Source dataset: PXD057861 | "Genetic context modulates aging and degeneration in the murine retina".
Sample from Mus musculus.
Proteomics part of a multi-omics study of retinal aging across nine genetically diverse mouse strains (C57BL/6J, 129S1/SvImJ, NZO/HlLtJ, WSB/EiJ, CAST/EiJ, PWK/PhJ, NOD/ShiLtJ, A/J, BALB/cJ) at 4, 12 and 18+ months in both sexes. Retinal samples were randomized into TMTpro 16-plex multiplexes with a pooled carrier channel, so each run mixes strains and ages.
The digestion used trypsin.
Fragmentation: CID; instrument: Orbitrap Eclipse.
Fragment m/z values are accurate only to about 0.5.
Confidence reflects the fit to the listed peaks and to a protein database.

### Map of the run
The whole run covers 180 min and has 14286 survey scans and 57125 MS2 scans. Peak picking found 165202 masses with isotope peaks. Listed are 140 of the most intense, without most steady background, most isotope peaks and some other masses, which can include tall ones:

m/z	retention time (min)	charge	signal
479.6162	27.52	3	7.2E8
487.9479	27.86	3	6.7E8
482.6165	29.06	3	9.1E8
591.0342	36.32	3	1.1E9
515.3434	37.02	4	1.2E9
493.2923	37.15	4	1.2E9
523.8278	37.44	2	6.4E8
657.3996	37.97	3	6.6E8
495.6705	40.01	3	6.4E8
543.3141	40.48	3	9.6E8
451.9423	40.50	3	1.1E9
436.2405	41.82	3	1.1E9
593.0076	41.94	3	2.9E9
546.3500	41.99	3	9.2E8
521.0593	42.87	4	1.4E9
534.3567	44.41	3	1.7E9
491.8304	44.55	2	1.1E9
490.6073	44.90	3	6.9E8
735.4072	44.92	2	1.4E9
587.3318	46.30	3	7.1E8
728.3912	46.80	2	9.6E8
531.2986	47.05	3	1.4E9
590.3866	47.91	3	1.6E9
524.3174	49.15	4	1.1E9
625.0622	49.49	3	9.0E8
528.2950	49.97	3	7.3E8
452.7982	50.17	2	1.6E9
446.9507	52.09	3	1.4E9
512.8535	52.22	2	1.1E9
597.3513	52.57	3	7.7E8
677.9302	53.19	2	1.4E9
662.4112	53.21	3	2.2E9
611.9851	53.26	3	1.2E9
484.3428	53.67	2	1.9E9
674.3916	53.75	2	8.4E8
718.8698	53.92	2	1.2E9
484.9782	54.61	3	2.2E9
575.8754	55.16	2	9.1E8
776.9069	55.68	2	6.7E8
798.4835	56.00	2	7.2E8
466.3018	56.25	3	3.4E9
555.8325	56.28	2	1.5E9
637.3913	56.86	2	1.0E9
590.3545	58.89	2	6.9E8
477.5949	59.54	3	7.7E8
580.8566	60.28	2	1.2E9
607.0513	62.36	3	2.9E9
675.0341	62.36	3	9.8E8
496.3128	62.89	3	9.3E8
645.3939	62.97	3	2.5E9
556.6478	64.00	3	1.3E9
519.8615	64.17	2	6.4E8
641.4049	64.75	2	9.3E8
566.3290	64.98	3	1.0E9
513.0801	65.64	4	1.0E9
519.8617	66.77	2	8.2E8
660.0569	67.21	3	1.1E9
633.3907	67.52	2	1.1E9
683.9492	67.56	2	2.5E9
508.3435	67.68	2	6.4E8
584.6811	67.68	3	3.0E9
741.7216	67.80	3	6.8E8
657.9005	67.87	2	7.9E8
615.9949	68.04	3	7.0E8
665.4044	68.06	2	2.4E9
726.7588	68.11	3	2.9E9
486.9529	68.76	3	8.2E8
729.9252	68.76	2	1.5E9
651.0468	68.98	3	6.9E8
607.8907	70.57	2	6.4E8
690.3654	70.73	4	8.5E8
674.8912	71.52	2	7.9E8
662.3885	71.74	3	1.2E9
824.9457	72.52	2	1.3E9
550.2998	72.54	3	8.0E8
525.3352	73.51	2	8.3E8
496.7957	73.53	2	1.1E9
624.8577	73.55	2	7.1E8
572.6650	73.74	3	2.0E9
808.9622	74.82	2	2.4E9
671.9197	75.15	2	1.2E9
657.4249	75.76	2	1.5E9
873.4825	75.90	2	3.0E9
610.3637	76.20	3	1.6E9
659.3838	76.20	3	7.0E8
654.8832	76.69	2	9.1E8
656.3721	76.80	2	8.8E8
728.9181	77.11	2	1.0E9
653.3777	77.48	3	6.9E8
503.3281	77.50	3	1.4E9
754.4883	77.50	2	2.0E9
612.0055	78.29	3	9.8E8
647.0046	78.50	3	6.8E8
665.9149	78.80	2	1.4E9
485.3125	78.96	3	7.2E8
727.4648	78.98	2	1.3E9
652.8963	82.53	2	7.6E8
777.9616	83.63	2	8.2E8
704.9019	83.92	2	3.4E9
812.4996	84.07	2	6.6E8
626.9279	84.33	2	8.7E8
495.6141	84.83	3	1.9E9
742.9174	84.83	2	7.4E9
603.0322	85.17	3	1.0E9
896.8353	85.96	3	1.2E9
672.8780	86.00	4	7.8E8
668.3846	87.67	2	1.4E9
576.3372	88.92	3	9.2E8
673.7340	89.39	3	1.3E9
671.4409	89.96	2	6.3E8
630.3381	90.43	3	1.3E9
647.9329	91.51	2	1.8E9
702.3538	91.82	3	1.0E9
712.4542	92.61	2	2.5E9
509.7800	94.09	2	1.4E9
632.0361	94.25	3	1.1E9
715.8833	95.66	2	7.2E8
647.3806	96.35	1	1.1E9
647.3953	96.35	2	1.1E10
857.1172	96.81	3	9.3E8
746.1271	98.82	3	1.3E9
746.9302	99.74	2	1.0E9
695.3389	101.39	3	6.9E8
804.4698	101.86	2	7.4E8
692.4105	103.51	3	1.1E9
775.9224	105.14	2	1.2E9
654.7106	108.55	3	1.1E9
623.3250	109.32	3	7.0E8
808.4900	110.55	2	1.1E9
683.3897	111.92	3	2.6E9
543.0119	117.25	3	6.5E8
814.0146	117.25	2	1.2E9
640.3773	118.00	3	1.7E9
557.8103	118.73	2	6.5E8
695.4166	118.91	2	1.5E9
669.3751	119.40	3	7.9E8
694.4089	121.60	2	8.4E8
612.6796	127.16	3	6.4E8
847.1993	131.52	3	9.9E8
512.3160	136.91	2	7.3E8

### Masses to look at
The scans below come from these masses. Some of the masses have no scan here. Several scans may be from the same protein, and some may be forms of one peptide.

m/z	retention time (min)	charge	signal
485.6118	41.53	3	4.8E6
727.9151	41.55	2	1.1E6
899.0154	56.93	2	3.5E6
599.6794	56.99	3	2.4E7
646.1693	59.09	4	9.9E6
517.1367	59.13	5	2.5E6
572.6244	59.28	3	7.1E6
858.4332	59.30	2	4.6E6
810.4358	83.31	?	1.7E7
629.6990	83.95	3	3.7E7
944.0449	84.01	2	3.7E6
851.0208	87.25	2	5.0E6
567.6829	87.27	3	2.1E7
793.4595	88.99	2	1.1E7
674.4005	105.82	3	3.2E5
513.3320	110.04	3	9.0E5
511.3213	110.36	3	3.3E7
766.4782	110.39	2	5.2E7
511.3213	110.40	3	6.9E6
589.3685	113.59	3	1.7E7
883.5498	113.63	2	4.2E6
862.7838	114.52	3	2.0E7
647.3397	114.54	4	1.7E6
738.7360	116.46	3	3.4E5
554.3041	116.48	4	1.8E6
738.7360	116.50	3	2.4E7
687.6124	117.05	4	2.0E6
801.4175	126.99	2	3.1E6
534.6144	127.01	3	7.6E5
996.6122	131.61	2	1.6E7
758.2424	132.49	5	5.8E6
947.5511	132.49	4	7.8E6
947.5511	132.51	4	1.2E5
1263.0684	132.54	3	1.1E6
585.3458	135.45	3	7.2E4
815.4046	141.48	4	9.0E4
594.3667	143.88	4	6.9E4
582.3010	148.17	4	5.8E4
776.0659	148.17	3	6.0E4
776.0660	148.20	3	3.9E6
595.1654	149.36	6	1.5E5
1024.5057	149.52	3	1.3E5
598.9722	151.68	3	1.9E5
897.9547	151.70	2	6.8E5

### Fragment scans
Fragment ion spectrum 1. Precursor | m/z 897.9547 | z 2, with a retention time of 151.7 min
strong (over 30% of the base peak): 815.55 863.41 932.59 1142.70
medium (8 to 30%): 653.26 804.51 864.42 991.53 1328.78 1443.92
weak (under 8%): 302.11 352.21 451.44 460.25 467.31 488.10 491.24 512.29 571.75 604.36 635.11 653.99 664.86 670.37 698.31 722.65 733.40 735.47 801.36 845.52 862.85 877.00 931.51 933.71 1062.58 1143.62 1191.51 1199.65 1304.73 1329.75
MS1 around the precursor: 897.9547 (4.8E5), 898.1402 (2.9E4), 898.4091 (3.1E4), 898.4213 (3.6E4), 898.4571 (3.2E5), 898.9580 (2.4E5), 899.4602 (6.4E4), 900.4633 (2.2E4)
Best hit: (+304.21)-WLEAQPIGEDWF
Est. probability: 0.99
Runners-up: none found
Peak identities: {"y2": 352.21, "y3": 467.31, "b1": 491.24, "b2": 604.36, "y5": 653.26, "b3": 733.40, "b4": 804.51, "y7-H2O": 845.52, "y7": 863.41, "y7 isotope": 864.42, "b5": 932.59, "b5 isotope": 933.71, "y8": 991.53, "y9": 1062.58, "b7": 1142.70, "b7 isotope": 1143.62, "y10": 1191.51, "b8": 1199.65, "y11": 1304.73, "b9": 1328.78, "b9 isotope": 1329.75, "b10": 1443.92}

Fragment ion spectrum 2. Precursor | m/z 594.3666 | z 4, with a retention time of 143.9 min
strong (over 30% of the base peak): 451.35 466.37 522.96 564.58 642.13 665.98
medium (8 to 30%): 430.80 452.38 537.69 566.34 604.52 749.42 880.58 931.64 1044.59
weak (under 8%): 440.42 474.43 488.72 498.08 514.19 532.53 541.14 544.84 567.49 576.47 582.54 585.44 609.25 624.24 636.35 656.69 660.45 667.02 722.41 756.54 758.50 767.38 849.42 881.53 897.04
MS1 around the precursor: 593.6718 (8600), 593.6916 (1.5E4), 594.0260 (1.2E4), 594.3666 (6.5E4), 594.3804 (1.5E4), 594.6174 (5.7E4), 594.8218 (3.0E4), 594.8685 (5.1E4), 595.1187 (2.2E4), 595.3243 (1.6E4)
Best hit: (+304.21)-IEIAEAIPAEGLVSILK(+304.21)
Est. probability: 0.90
Runners-up: none found
Peak identities: {"b5++": 430.80, "y1": 451.35, "y1 isotope": 452.38, "b6++": 466.37, "b7++": 522.96, "y2": 564.58, "b3": 660.45, "y10++": 665.98, "y11++": 722.41, "y12-H2O++ or y12-NH3++": 749.42, "b12++": 756.54, "b6": 931.64, "b7": 1044.59}

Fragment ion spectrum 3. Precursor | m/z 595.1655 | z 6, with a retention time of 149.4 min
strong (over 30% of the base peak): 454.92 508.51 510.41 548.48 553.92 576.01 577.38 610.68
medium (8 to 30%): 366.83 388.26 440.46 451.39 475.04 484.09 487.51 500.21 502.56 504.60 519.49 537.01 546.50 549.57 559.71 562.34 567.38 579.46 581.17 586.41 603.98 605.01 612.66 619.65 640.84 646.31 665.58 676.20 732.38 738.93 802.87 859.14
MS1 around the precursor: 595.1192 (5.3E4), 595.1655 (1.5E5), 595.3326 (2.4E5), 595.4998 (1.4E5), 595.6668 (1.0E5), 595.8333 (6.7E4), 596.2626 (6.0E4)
Best hit: (+304.21)-LQDAFSALGQSC(+57.02)LLELPQIAVVGGQSAGK(+304.21)
Est. probability: 0.90
Runners-up: none found
Peak identities: {"y1": 451.39, "y7++": 454.92, "y8++": 504.60, "y2": 508.51, "b2": 546.50, "y9++": 553.92, "y3": 579.46, "b4": 732.38}

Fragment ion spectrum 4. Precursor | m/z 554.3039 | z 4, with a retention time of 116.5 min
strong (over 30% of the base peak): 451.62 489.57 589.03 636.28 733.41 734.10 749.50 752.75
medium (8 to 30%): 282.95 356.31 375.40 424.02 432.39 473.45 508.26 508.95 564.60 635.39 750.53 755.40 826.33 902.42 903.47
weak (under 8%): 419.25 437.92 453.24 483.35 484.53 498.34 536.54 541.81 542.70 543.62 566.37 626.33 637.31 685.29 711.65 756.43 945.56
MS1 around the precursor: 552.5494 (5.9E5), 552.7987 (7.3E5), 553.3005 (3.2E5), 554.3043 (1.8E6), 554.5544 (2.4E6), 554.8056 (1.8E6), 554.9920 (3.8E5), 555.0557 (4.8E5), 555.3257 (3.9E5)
Best hit: (+304.21)-TDDIPVWDQEFLK(+304.21)
Est. probability: 0.99
Runners-up: none found
Peak identities: {"y2++": 282.95, "y3++": 356.31, "b4++": 375.40, "b5++": 424.02, "y1": 451.62, "b6++": 473.45, "y6++": 542.70, "y2": 564.60, "b7++": 566.37, "y7++": 635.39, "b3": 636.28, "b3 isotope": 637.31, "y8++": 685.29, "y3": 711.65, "y9++": 733.41, "b4": 749.50, "b4 isotope": 750.53, "b10++": 752.75, "b11++": 826.33, "b6": 945.56}

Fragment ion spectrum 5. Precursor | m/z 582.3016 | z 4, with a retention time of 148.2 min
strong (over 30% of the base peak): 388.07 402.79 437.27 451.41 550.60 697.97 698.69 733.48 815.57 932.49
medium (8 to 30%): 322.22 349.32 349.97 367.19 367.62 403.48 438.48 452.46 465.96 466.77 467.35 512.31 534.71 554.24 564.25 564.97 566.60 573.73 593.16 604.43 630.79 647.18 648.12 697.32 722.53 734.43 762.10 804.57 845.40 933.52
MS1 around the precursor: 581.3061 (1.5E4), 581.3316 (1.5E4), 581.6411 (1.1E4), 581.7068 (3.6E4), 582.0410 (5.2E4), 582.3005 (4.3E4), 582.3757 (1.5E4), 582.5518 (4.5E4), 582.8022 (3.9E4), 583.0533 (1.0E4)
Against scan 1, the neutral mass is about 531.28 Da heavier. Shared peaks include scan 1's b2, b3, b4 and b5.
Best hit: (+304.21)-WLEAQPIGEDWFLDFR
Est. probability: 0.99
Runners-up: none found
Peak identities: {"y2": 322.22, "y5++": 349.32, "b4++": 402.79, "y3": 437.27, "y8++": 564.25, "b2": 604.43, "y5": 697.32, "y11++": 697.97, "b10++": 722.53, "b3": 733.48, "b3 isotope": 734.43, "y12++": 762.10, "b4": 804.57, "b11++": 815.57, "b5": 932.49, "b5 isotope": 933.52}

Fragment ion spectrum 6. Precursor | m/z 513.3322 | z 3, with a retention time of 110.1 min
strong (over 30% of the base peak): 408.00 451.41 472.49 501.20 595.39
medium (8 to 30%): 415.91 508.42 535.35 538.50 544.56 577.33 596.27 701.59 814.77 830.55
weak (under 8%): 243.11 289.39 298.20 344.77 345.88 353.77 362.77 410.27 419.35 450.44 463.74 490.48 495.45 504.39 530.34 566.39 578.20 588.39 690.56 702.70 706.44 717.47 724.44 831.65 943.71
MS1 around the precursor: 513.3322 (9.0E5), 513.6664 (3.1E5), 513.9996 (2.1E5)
Best hit: (+304.21)-ILGLIESGK(+304.21)
Est. probability: 0.99
Runners-up: none found
Peak identities: {"y4-H2O++": 353.77, "y4++": 362.77, "b5++": 408.00, "y5-H2O++": 410.27, "y5++": 419.35, "y1": 451.41, "b6++": 472.49, "y2-H2O": 490.48, "y7-H2O++": 495.45, "y7++": 504.39, "y2": 508.42, "b8-H2O++": 535.35, "b8++": 544.56, "b3": 588.39, "y3": 595.39, "y3 isotope": 596.27, "b4": 701.59, "b4 isotope": 702.70, "y4-H2O": 706.44, "y4": 724.44, "b5": 814.77, "b6": 943.71}

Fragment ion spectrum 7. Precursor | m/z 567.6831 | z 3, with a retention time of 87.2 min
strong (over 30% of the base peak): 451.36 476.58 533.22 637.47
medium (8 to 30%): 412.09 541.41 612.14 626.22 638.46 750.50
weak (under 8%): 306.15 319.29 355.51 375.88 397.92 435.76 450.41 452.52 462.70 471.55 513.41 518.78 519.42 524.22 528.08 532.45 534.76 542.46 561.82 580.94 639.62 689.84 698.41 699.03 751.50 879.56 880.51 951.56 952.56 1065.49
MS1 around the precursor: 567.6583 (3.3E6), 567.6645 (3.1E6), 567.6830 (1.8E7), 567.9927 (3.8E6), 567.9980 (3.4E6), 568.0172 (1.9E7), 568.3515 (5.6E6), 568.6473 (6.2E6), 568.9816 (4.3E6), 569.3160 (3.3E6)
Best hit: (+304.21)-HVPALELWK(+304.21)
Est. probability: 0.99
Runners-up: none found
Peak identities: {"y2++": 319.29, "b4++": 355.51, "y3++": 375.88, "b5++": 412.09, "y1": 451.36, "y1 isotope": 452.52, "b6++": 476.58, "a2": 513.41, "y6++": 532.45, "b7++": 533.22, "b2": 541.41, "b2 isotope": 542.46, "y7++": 580.94, "b8++": 626.22, "y2": 637.47, "y3": 750.50, "y3 isotope": 751.50, "y4": 879.56, "y4 isotope": 880.51, "b6": 951.56, "b6 isotope": 952.56}

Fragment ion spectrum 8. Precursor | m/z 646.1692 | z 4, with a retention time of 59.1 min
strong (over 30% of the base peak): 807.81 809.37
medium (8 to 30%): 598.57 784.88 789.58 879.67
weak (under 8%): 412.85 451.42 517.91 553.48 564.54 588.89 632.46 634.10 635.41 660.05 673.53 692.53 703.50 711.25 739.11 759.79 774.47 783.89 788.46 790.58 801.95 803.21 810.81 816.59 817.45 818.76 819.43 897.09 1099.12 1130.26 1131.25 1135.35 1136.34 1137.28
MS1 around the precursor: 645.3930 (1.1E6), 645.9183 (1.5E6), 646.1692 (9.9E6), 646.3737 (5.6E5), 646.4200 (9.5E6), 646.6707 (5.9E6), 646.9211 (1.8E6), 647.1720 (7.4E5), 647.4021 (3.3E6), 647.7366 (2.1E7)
Best hit: (+304.21)-SK(+304.21)PLAASPK(+304.21)PGALK(+304.21)
Est. probability: 0.99
Runners-up: none found
Peak identities: {"b2++": 412.85, "y1": 451.42, "b4++": 517.91, "b5++": 553.48, "b6++": 588.89, "b9+++": 598.57, "b7++": 632.46, "y7++": 660.05, "y8++": 703.50, "y9++": 739.11, "y10++": 774.47, "y5": 789.58, "y5 isotope": 790.58, "y12++": 879.67, "b9++": 897.09}

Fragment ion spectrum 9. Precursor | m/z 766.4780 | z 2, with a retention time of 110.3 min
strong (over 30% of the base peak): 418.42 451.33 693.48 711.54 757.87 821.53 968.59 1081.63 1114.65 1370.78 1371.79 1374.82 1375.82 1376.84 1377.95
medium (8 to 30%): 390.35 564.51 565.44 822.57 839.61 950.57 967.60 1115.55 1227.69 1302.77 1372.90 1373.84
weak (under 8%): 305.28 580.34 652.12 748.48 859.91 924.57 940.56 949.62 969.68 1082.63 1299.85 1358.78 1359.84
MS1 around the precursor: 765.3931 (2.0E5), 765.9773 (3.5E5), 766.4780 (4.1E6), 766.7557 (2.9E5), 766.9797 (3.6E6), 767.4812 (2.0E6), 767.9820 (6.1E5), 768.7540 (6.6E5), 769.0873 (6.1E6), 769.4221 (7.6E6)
Best hit: (+304.21)-LFQQFLK(+304.21)
Est. probability: 0.99
Runners-up: none found
Peak identities: {"a1": 390.35, "b1": 418.42, "y1": 451.33, "y2": 564.51, "b2": 565.44, "b3": 693.48, "y3": 711.54, "precursor-H2O++": 757.87, "b4": 821.53, "y4": 839.61, "a5": 940.56, "y5-H2O": 949.62, "b5-H2O or y5-NH3": 950.57, "y5": 967.60, "b5": 968.59, "b5 isotope": 969.68, "b6": 1081.63, "b6 isotope": 1082.63, "y6": 1114.65, "y6 isotope": 1115.55}

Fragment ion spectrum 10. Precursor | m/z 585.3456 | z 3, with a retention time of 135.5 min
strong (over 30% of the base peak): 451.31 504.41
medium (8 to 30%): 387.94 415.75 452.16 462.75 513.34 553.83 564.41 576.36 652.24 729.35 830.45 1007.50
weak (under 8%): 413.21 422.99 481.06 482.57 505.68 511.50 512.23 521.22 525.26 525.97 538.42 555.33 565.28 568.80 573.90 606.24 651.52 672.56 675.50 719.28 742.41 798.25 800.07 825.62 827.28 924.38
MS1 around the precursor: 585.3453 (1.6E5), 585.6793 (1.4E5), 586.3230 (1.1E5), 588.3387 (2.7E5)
Best hit: (+304.21)-LMYIVTFMK(+304.21)
Est. probability: 0.99
Runners-up: none found
Peak identities: {"b4++": 413.21, "y4++": 415.75, "y1": 451.31, "y1 isotope": 452.16, "b5++": 462.75, "b6-H2O++": 504.41, "y2-H2O": 564.41, "b8++": 652.24, "y3": 729.35, "b4": 825.62, "y4": 830.45, "b6-H2O": 1007.50}

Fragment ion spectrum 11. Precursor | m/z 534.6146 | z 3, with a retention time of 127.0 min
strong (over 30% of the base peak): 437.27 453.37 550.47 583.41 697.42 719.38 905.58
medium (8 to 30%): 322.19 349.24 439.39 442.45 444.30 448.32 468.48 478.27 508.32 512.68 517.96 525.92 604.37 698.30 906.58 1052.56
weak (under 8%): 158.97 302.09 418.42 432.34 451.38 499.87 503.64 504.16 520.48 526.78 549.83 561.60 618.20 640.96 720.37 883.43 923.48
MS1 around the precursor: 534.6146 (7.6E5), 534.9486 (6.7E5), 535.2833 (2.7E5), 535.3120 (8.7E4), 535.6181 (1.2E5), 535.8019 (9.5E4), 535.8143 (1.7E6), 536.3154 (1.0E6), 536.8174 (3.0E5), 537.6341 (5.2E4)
Compared with scan 5, this peptide measures about 724.36 Da lighter. Recurring here: that scan's y2, y3, y5 and y5++. Moved by the same mass, divided by the ion's charge: that scan's b11++ to 453.37 (b5++ here).
Best hit: (+304.21)-IGEDWFLDFR
Est. probability: 0.99
Runners-up: none found
Peak identities: {"y2": 322.19, "y5++": 349.24, "b1": 418.42, "y3": 437.27, "y6++": 442.45, "b5-H2O++": 444.30, "b5++": 453.37, "y7++": 499.87, "b6-H2O++": 517.96, "y4": 550.47, "b7++": 583.41, "b3": 604.37, "b8++": 640.96, "y5": 697.42, "y5 isotope": 698.30, "b4": 719.38, "b4 isotope": 720.37, "y6": 883.43, "b5": 905.58, "b5 isotope": 906.58, "b6": 1052.56}

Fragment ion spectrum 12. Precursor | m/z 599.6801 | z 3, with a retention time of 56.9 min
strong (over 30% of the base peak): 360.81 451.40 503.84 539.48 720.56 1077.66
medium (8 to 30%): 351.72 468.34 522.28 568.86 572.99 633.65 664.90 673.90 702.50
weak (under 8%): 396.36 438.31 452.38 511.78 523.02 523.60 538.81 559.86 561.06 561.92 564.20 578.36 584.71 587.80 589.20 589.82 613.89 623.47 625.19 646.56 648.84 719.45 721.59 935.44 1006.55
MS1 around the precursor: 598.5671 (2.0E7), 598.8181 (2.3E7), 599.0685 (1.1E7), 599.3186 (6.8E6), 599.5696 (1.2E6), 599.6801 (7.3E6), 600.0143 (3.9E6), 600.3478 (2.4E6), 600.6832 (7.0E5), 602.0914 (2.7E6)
Best hit: (+304.21)-GITTEEAAPTAK(+304.21)
Est. probability: 0.99
Runners-up: none found
Peak identities: {"y4++": 360.81, "y5++": 396.36, "y1": 451.40, "y1 isotope": 452.38, "b6++": 468.34, "b7++": 503.84, "y2": 522.28, "b8++": 539.48, "y8++": 561.06, "b9++": 587.80, "y3": 623.47, "b11-H2O++": 664.90, "b11++": 673.90, "y4-H2O": 702.50, "y4": 720.56, "y4 isotope": 721.59, "b6": 935.44, "b7": 1006.55, "b8": 1077.66}

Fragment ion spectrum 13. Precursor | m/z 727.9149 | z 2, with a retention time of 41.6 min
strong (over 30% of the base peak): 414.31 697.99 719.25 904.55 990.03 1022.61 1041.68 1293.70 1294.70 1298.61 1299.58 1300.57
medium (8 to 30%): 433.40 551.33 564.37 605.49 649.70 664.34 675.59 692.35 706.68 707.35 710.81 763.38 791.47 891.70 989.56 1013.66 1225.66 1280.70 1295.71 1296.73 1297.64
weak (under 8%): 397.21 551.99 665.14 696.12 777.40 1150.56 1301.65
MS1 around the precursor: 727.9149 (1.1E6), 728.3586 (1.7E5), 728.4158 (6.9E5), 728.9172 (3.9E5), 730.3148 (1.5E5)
Best hit: (+304.21)-QMQVLHPAAR
Est. probability: 0.99
Runners-up: none found
Peak identities: {"y4-NH3": 397.21, "y4": 414.31, "b1": 433.40, "y5": 551.33, "b2": 564.37, "b8++": 605.49, "y6 or a3": 664.34, "b3": 692.35, "precursor-H2O++": 719.25, "y7": 763.38, "b4": 791.47, "y8": 891.70, "b5": 904.55, "a6": 1013.66, "y9": 1022.61, "b6": 1041.68, "b9": 1280.70}

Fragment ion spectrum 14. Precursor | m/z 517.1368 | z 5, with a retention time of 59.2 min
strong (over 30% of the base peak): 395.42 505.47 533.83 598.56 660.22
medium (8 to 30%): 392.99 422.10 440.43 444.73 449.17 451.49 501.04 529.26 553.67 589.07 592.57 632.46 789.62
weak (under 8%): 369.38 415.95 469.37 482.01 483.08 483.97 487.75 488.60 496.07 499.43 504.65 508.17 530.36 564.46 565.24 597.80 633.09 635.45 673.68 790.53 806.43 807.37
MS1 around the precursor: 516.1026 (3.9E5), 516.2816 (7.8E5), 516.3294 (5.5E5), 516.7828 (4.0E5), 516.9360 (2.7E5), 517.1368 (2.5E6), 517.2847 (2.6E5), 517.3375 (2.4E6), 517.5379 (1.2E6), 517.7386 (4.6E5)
Same neutral mass as scan 8, in a different charge state and at about the same time. The peaks in common include that scan's b5++, b6++, b7++, b9+++, y1, y5 and y7++.
Best hit: (+304.21)-SK(+304.21)PLAASPK(+304.21)PGALK(+304.21)
Est. probability: 0.99
Runners-up: none found
Peak identities: {"y5++": 395.42, "y7+++": 440.43, "y1": 451.49, "b5++": 553.67, "y2": 564.46, "b6++": 589.07, "b9+++": 598.56, "b7++": 632.46, "y3": 635.45, "y7++": 660.22, "y5": 789.62, "y5 isotope": 790.53}

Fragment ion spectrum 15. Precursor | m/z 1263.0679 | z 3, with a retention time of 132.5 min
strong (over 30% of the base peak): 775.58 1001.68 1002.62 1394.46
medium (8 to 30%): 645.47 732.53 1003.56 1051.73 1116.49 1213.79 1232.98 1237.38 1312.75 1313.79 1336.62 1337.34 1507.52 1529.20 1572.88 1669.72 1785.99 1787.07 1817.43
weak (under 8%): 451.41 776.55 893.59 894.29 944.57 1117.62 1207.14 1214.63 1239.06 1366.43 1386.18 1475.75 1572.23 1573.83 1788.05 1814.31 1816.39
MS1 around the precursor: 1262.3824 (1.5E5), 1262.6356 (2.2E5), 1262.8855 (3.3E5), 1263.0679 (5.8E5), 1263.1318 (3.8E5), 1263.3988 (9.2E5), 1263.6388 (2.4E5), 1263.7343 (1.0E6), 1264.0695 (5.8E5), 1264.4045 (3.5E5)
Best hit: (+304.21)-NLISPDLGVVFLNVPENLK(+304.21)DPEPNIK(+304.21)
Est. probability: 0.90
Runners-up: none found
Peak identities: {"y1": 451.41, "b3": 645.47, "b4": 732.53, "y4": 775.58, "y4 isotope": 776.55, "b14++": 893.59, "b6": 944.57, "y6": 1001.68, "y6 isotope": 1002.62, "y7": 1116.49, "y7 isotope": 1117.62, "b9": 1213.79, "b9 isotope": 1214.63, "b10": 1312.75, "b19++": 1336.62, "y18++": 1337.34, "y23++": 1572.23, "b12": 1572.88, "b12 isotope": 1573.83, "b14": 1785.99}

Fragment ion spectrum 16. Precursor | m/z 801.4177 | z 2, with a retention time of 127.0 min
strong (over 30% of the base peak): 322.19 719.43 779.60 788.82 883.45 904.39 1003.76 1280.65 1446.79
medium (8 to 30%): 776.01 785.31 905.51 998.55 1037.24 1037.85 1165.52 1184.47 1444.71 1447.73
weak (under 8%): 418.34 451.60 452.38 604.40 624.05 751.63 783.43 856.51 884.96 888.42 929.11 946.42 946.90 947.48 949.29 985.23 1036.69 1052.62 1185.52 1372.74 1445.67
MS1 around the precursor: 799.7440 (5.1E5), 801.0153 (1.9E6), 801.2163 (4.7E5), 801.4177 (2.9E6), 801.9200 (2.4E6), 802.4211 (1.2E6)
The same neutral mass as scan 11, at another charge and at about the same time. Recurring here: that scan's b1, b3, b4, b5, b6, y2 and y6.
Best hit: (+304.21)-IGEDWFLDFR
Est. probability: 0.99
Runners-up: none found
Peak identities: {"y2": 322.19, "b1": 418.34, "b3": 604.40, "b4": 719.43, "y6": 883.45, "b5-NH3": 888.42, "b5": 905.51, "y7": 998.55, "b6": 1052.62, "b7": 1165.52, "y9": 1184.47, "y9 isotope": 1185.52, "b8": 1280.65}

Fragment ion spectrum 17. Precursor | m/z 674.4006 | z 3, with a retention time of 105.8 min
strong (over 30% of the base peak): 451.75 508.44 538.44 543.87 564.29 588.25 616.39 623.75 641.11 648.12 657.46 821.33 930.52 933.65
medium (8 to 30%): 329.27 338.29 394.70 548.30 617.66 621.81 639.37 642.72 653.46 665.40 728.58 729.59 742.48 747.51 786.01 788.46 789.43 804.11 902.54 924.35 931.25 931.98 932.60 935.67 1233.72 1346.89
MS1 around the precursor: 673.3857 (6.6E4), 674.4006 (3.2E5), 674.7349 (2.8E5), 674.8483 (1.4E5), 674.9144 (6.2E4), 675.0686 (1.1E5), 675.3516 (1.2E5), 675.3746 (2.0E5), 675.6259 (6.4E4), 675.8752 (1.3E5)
Best hit: (+304.21)-C(+57.02)VPQIIAFLHSK(+304.21)
Est. probability: 0.99
Runners-up: none found
Peak identities: {"y3++": 338.29, "y4++": 394.70, "b6++": 508.44, "y2": 538.44, "b7++": 543.87, "b2": 564.29, "b8++": 617.66, "y10++": 729.59, "b10++": 742.48, "b11++": 786.01, "y4": 788.46, "b4": 789.43, "b5": 902.54, "y5": 935.67, "b8": 1233.72, "b9": 1346.89}

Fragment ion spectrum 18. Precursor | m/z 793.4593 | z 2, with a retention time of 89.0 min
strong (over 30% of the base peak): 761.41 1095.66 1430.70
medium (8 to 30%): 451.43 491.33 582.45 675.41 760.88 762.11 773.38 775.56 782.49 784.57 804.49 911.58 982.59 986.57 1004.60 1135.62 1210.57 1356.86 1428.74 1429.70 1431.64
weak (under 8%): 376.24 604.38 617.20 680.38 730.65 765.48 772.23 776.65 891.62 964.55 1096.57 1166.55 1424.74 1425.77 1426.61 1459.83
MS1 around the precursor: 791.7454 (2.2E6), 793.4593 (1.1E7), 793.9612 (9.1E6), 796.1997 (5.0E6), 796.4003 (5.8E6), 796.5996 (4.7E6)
Best hit: (+304.21)-QELESLMK(+304.21)
Est. probability: 0.80
Runners-up: anything else [0.20]
Peak identities: {"y1": 451.43, "y2": 582.45, "b3": 675.41, "y4-NH3": 765.48, "y4": 782.49, "precursor-H2O++": 784.57, "b4": 804.49, "b5": 891.62, "y5": 911.58, "b6-H2O": 986.57, "b6": 1004.60, "b7": 1135.62}

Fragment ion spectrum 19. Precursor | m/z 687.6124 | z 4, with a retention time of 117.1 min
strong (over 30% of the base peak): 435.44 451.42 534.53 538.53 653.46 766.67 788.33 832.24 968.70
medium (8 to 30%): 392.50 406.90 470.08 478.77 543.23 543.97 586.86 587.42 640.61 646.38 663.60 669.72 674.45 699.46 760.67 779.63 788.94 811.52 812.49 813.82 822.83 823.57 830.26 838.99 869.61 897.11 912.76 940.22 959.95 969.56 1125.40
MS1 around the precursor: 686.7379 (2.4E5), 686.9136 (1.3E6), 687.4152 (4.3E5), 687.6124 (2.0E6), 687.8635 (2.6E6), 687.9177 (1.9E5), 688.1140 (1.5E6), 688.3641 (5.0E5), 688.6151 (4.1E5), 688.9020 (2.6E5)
Best hit: (+304.21)-SPPLLGSESPYEDFLSADSK(+304.21)
Est. probability: 0.99
Runners-up: none found
Peak identities: {"b6++": 435.44, "y1": 451.42, "y2": 538.53, "y3": 653.46, "b4": 699.46, "y11-H2O++": 779.63, "y11++": 788.33, "y5": 811.52, "b5": 812.49, "y12++": 832.24, "b13++": 838.99, "b6": 869.61, "b14++": 912.76, "y14++": 940.22, "y15++": 968.70}

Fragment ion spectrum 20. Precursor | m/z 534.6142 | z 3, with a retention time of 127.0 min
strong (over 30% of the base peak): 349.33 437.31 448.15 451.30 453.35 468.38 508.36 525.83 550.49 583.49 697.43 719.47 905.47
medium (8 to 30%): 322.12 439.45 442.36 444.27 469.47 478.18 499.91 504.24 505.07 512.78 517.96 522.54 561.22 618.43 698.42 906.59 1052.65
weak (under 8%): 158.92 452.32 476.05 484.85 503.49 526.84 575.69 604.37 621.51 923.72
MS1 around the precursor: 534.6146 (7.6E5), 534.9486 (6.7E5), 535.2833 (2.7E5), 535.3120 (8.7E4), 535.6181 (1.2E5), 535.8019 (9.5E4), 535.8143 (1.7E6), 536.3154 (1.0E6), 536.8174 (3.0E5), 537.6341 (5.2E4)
The same neutral mass as scan 16, in a different charge state and at about the same time. Shared peaks include scan 16's b3, b4, b5, b6 and y2.
Best hit: (+304.21)-IGEDWFLDFR
Est. probability: 0.99
Runners-up: none found
Peak identities: {"y2": 322.12, "y5++": 349.33, "y3": 437.31, "y6++": 442.36, "b5-H2O++": 444.27, "b5++": 453.35, "y7++": 499.91, "b6-H2O++": 517.96, "y4": 550.49, "b7++": 583.49, "b3": 604.37, "y5": 697.43, "y5 isotope": 698.42, "b4": 719.47, "b5": 905.47, "b5 isotope": 906.59, "b6": 1052.65}

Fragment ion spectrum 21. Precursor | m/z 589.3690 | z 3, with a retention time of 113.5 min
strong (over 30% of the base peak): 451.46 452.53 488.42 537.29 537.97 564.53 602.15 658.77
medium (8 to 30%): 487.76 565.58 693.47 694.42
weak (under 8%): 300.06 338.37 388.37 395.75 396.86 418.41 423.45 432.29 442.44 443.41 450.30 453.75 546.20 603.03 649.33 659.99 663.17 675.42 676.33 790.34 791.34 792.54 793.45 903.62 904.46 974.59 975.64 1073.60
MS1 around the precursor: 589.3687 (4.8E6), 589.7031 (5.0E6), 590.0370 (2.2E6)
Best hit: (+304.21)-ISDLGLAVELK(+304.21)
Est. probability: 0.99
Runners-up: none found
Peak identities: {"y4++": 396.86, "y1": 451.46, "b7++": 487.76, "b8++": 537.29, "y2": 564.53, "y2 isotope": 565.58, "b9++": 602.15, "b10++": 658.77, "y3": 693.47, "y3 isotope": 694.42, "b5": 790.34, "b5 isotope": 791.34, "y4": 792.54, "b6": 903.62, "b7": 974.59}

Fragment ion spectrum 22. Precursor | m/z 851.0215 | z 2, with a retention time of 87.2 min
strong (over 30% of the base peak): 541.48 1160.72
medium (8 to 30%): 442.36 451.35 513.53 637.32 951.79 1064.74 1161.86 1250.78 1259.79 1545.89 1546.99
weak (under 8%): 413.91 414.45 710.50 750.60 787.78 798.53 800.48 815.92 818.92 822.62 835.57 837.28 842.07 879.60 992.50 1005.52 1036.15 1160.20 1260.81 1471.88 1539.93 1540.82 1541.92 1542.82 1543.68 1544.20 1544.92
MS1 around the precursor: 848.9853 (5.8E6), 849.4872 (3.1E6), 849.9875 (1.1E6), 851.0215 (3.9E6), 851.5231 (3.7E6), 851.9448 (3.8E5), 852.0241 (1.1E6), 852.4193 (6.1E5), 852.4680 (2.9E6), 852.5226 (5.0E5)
Same neutral mass as scan 7, in a different charge state and at about the same time. The peaks in common include scan 7's b2, b6, y1, y2, y3 and y4.
Best hit: (+304.21)-HVPALELWK(+304.21)
Est. probability: 0.99
Runners-up: none found
Peak identities: {"a1": 414.45, "b1": 442.36, "y1": 451.35, "a2": 513.53, "b2": 541.48, "y2": 637.32, "y3": 750.60, "b5": 822.62, "precursor-H2O++": 842.07, "y4": 879.60, "b6": 951.79, "b7": 1064.74, "y7": 1160.72, "y7 isotope": 1161.86, "b8": 1250.78, "y8": 1259.79, "y8 isotope": 1260.81}

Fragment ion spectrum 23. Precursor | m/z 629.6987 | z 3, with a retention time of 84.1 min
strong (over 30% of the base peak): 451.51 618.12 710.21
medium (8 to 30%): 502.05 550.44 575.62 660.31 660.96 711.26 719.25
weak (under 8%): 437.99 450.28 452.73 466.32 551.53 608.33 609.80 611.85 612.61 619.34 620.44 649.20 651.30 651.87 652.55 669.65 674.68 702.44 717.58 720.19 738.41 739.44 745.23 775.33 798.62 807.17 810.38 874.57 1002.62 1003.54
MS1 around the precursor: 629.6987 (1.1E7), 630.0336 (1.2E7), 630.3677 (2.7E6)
Best hit: (+304.21)-NIQDVGAFSTVK(+304.21)
Est. probability: 0.99
Runners-up: none found
Peak identities: {"y1": 451.51, "b6++": 466.32, "b7++": 502.05, "y2": 550.44, "y2 isotope": 551.53, "b8++": 575.62, "y3": 651.30, "b3 or b10-H2O++": 660.31, "b11-H2O++": 710.21, "b11++": 719.25, "y4": 738.41, "y4 isotope": 739.44, "b7": 1002.62}

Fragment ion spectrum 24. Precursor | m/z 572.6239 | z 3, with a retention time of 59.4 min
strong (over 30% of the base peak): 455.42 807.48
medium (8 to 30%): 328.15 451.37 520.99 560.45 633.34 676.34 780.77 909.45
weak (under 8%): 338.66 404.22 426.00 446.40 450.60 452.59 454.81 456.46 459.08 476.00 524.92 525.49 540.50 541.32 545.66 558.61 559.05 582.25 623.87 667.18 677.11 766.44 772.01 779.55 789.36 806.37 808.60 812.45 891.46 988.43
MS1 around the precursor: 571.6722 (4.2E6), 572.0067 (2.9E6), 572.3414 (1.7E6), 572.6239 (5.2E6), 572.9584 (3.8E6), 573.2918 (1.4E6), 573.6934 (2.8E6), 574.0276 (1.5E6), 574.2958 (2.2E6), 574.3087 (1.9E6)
Best hit: (+304.21)-ADGQMPDDMK(+304.21)
Est. probability: 0.99
Runners-up: none found
Peak identities: {"b5++": 404.22, "y1": 451.37, "y5++": 455.42, "y6++": 520.99, "y2": 582.25, "b9++": 633.34, "b4": 676.34, "b5-H2O": 789.36, "b5": 807.48, "b5 isotope": 808.60, "y4": 812.45, "y5": 909.45}

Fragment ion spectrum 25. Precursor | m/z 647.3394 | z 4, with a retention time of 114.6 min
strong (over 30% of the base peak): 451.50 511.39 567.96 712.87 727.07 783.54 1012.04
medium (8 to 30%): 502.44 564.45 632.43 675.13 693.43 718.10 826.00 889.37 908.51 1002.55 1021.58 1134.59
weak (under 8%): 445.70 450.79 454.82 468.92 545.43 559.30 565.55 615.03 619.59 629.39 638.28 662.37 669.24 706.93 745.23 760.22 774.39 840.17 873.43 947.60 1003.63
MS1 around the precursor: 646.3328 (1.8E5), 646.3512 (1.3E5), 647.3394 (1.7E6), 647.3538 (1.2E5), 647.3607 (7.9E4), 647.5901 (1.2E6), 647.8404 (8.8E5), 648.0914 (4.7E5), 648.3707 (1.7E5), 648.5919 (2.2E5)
Best hit: (+304.21)-SWDTNLIEC(+57.02)NLDQELK(+304.21)
Est. probability: 0.99
Runners-up: none found
Peak identities: {"y1": 451.50, "y5++": 468.92, "b6++": 511.39, "y2": 564.45, "y2 isotope": 565.55, "b7++": 567.96, "b8++": 632.43, "y8++": 662.37, "b3 or y3": 693.43, "y9-H2O++": 718.10, "y9++": 727.07, "y10++": 783.54, "b11++": 826.00, "y11++": 840.17, "b5": 908.51, "b14++": 1012.04, "b6": 1021.58, "b7": 1134.59}

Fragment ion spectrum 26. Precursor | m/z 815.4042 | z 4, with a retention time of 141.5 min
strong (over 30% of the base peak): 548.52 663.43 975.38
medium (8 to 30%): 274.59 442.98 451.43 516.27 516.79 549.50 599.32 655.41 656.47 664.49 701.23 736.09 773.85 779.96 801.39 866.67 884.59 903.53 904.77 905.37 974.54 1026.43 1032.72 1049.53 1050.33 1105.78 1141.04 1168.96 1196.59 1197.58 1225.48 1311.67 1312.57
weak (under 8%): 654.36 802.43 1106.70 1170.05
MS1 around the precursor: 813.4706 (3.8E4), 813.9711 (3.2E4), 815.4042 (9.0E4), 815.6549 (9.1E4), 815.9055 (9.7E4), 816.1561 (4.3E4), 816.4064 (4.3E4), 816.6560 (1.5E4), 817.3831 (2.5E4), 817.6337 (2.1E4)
Best hit: (+304.21)-DYAFTFFDPNDPAC(+57.02)QEILFDPK(+304.21)
Est. probability: 0.90
Runners-up: none found
Peak identities: {"y1": 451.43, "y2": 548.52, "y2 isotope": 549.50, "b3": 654.36, "y3": 663.43, "y3 isotope": 664.49, "b4": 801.39, "b4 isotope": 802.43, "b5-H2O": 884.59, "b13++": 903.53, "y14++ or b14-H2O++": 974.54, "b6": 1049.53, "y16++": 1105.78, "b17++": 1168.96, "b7": 1196.59, "b18++": 1225.48, "b8": 1311.67, "b8 isotope": 1312.57}

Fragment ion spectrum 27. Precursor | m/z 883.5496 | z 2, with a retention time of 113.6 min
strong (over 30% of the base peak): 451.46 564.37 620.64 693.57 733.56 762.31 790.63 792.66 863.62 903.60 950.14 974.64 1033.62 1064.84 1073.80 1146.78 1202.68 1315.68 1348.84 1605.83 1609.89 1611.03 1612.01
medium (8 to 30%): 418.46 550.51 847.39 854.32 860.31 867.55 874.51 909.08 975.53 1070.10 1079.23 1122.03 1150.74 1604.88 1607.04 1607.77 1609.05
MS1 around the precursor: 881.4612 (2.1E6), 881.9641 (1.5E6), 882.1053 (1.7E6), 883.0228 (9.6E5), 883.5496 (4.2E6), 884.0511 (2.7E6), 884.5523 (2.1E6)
The same neutral mass as scan 21, in a different charge state and at about the same time. Recurring here: that scan's b5, b6, b7, y1, y2, y3 and y4.
Best hit: (+304.21)-ISDLGLAVELK(+304.21)
Est. probability: 0.99
Runners-up: none found
Peak identities: {"b1": 418.46, "y1": 451.46, "y2": 564.37, "b3": 620.64, "y3": 693.57, "b4": 733.56, "b5": 790.63, "y4": 792.66, "y5": 863.62, "precursor-H2O++": 874.51, "b6": 903.60, "b7": 974.64, "b7 isotope": 975.53, "y7": 1033.62, "b8": 1073.80, "y8": 1146.78, "b9": 1202.68, "b10": 1315.68, "y10": 1348.84}

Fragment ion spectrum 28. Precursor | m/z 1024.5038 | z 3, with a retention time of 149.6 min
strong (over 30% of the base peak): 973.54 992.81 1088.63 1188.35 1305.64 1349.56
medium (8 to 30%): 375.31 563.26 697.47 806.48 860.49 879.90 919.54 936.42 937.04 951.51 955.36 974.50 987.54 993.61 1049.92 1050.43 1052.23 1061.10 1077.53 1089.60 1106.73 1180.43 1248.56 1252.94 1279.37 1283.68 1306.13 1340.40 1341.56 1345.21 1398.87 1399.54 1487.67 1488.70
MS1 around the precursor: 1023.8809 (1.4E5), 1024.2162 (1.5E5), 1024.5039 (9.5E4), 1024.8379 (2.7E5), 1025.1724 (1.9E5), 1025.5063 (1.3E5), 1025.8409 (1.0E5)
Best hit: AQAILAEYLDPQGTLFC(+57.02)NFLDQGMVTR
Est. probability: 0.99
Runners-up: none found
Peak identities: {"y3": 375.31, "y5": 563.26, "b7": 697.47, "y7": 806.48, "b8": 860.49, "y15++": 879.90, "y8": 919.54, "b9": 973.54, "b9 isotope": 974.50, "y17++": 992.81, "y18++": 1050.43, "b10": 1088.63, "b10 isotope": 1089.60, "y19++": 1106.73, "y20++": 1188.35, "y21++": 1252.94, "y22-H2O++": 1279.37, "b23++": 1283.68, "b24-H2O++": 1340.40, "b24++": 1349.56, "b25++": 1398.87, "y12": 1487.67}

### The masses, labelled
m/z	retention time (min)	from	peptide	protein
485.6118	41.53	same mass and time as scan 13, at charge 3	(+304.21)-QMQVLHPAAR	Cct4
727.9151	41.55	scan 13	(+304.21)-QMQVLHPAAR	Cct4
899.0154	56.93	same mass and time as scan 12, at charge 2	(+304.21)-GITTEEAAPTAK(+304.21)	Grk1
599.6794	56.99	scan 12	(+304.21)-GITTEEAAPTAK(+304.21)	Grk1
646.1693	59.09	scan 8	(+304.21)-SK(+304.21)PLAASPK(+304.21)PGALK(+304.21)	Map1b
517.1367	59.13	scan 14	(+304.21)-SK(+304.21)PLAASPK(+304.21)PGALK(+304.21)	Map1b
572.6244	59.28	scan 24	(+304.21)-ADGQMPDDMK(+304.21)	Grk1
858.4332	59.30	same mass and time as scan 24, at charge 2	(+304.21)-ADGQMPDDMK(+304.21)	Grk1
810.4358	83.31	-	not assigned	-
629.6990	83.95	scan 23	(+304.21)-NIQDVGAFSTVK(+304.21)	Grk1
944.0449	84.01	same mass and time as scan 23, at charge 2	(+304.21)-NIQDVGAFSTVK(+304.21)	Grk1
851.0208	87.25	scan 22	(+304.21)-HVPALELWK(+304.21)	Grk1
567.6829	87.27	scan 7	(+304.21)-HVPALELWK(+304.21)	Grk1
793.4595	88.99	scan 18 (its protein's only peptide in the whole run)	(+304.21)-QELESLMK(+304.21) (uncertain)	Lzts1, if the peptide is right (rests on one peptide)
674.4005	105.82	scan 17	(+304.21)-C(+57.02)VPQIIAFLHSK(+304.21)	Ufl1
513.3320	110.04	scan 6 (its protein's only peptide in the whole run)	(+304.21)-ILGLIESGK(+304.21)	Aldh1a7 (rests on one peptide)
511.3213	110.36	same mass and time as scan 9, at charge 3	(+304.21)-LFQQFLK(+304.21)	Grk1
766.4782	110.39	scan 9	(+304.21)-LFQQFLK(+304.21)	Grk1
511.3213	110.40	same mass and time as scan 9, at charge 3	(+304.21)-LFQQFLK(+304.21)	Grk1
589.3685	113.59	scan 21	(+304.21)-ISDLGLAVELK(+304.21)	Grk1
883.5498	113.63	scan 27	(+304.21)-ISDLGLAVELK(+304.21)	Grk1
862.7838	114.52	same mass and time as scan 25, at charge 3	(+304.21)-SWDTNLIEC(+57.02)NLDQELK(+304.21)	Map1b
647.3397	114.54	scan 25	(+304.21)-SWDTNLIEC(+57.02)NLDQELK(+304.21)	Map1b
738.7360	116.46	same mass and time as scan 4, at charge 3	(+304.21)-TDDIPVWDQEFLK(+304.21)	Skp1
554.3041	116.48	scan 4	(+304.21)-TDDIPVWDQEFLK(+304.21)	Skp1
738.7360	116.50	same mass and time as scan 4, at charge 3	(+304.21)-TDDIPVWDQEFLK(+304.21)	Skp1
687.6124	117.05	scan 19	(+304.21)-SPPLLGSESPYEDFLSADSK(+304.21)	Map1b
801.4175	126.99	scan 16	(+304.21)-IGEDWFLDFR	Grk1
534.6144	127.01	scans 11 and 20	(+304.21)-IGEDWFLDFR	Grk1
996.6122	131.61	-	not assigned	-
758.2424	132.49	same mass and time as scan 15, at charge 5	(+304.21)-NLISPDLGVVFLNVPENLK(+304.21)DPEPNIK(+304.21)	Map1b
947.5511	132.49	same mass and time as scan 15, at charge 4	(+304.21)-NLISPDLGVVFLNVPENLK(+304.21)DPEPNIK(+304.21)	Map1b
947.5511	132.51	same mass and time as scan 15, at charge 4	(+304.21)-NLISPDLGVVFLNVPENLK(+304.21)DPEPNIK(+304.21)	Map1b
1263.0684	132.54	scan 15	(+304.21)-NLISPDLGVVFLNVPENLK(+304.21)DPEPNIK(+304.21)	Map1b
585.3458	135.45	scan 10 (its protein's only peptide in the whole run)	(+304.21)-LMYIVTFMK(+304.21)	Rdh10 (rests on one peptide)
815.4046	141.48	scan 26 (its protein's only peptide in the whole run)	(+304.21)-DYAFTFFDPNDPAC(+57.02)QEILFDPK(+304.21)	Clip3 (rests on one peptide)
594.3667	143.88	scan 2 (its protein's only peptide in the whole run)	(+304.21)-IEIAEAIPAEGLVSILK(+304.21)	Cnst (rests on one peptide)
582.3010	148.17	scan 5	(+304.21)-WLEAQPIGEDWFLDFR	Grk1
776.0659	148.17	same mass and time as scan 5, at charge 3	(+304.21)-WLEAQPIGEDWFLDFR	Grk1
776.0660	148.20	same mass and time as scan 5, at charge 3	(+304.21)-WLEAQPIGEDWFLDFR	Grk1
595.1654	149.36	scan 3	(+304.21)-LQDAFSALGQSC(+57.02)LLELPQIAVVGGQSAGK(+304.21)	Dnm3
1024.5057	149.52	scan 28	AQAILAEYLDPQGTLFC(+57.02)NFLDQGMVTR	Grk1
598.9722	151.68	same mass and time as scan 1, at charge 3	(+304.21)-WLEAQPIGEDWF	Grk1
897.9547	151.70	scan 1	(+304.21)-WLEAQPIGEDWF	Grk1

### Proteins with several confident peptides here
- Scans 1, 5, 7, 9, 11, 12, 16, 20, 21, 22, 23, 24, 27 and 28: 10 peptides of Rhodopsin kinase GRK1 (Grk1, Q9WVL4). These scans cover residues 71-77, 82-90, 107-133, 179-194, 333-343, 483-494 and 536-557 of its 564 residues.
- Scans 8, 14, 15, 19 and 25: 4 peptides of Microtubule-associated protein 1B (Map1b, P14873). These scans cover residues 65-80, 348-373, 1395-1414 and 2261-2274 of its 2464 residues.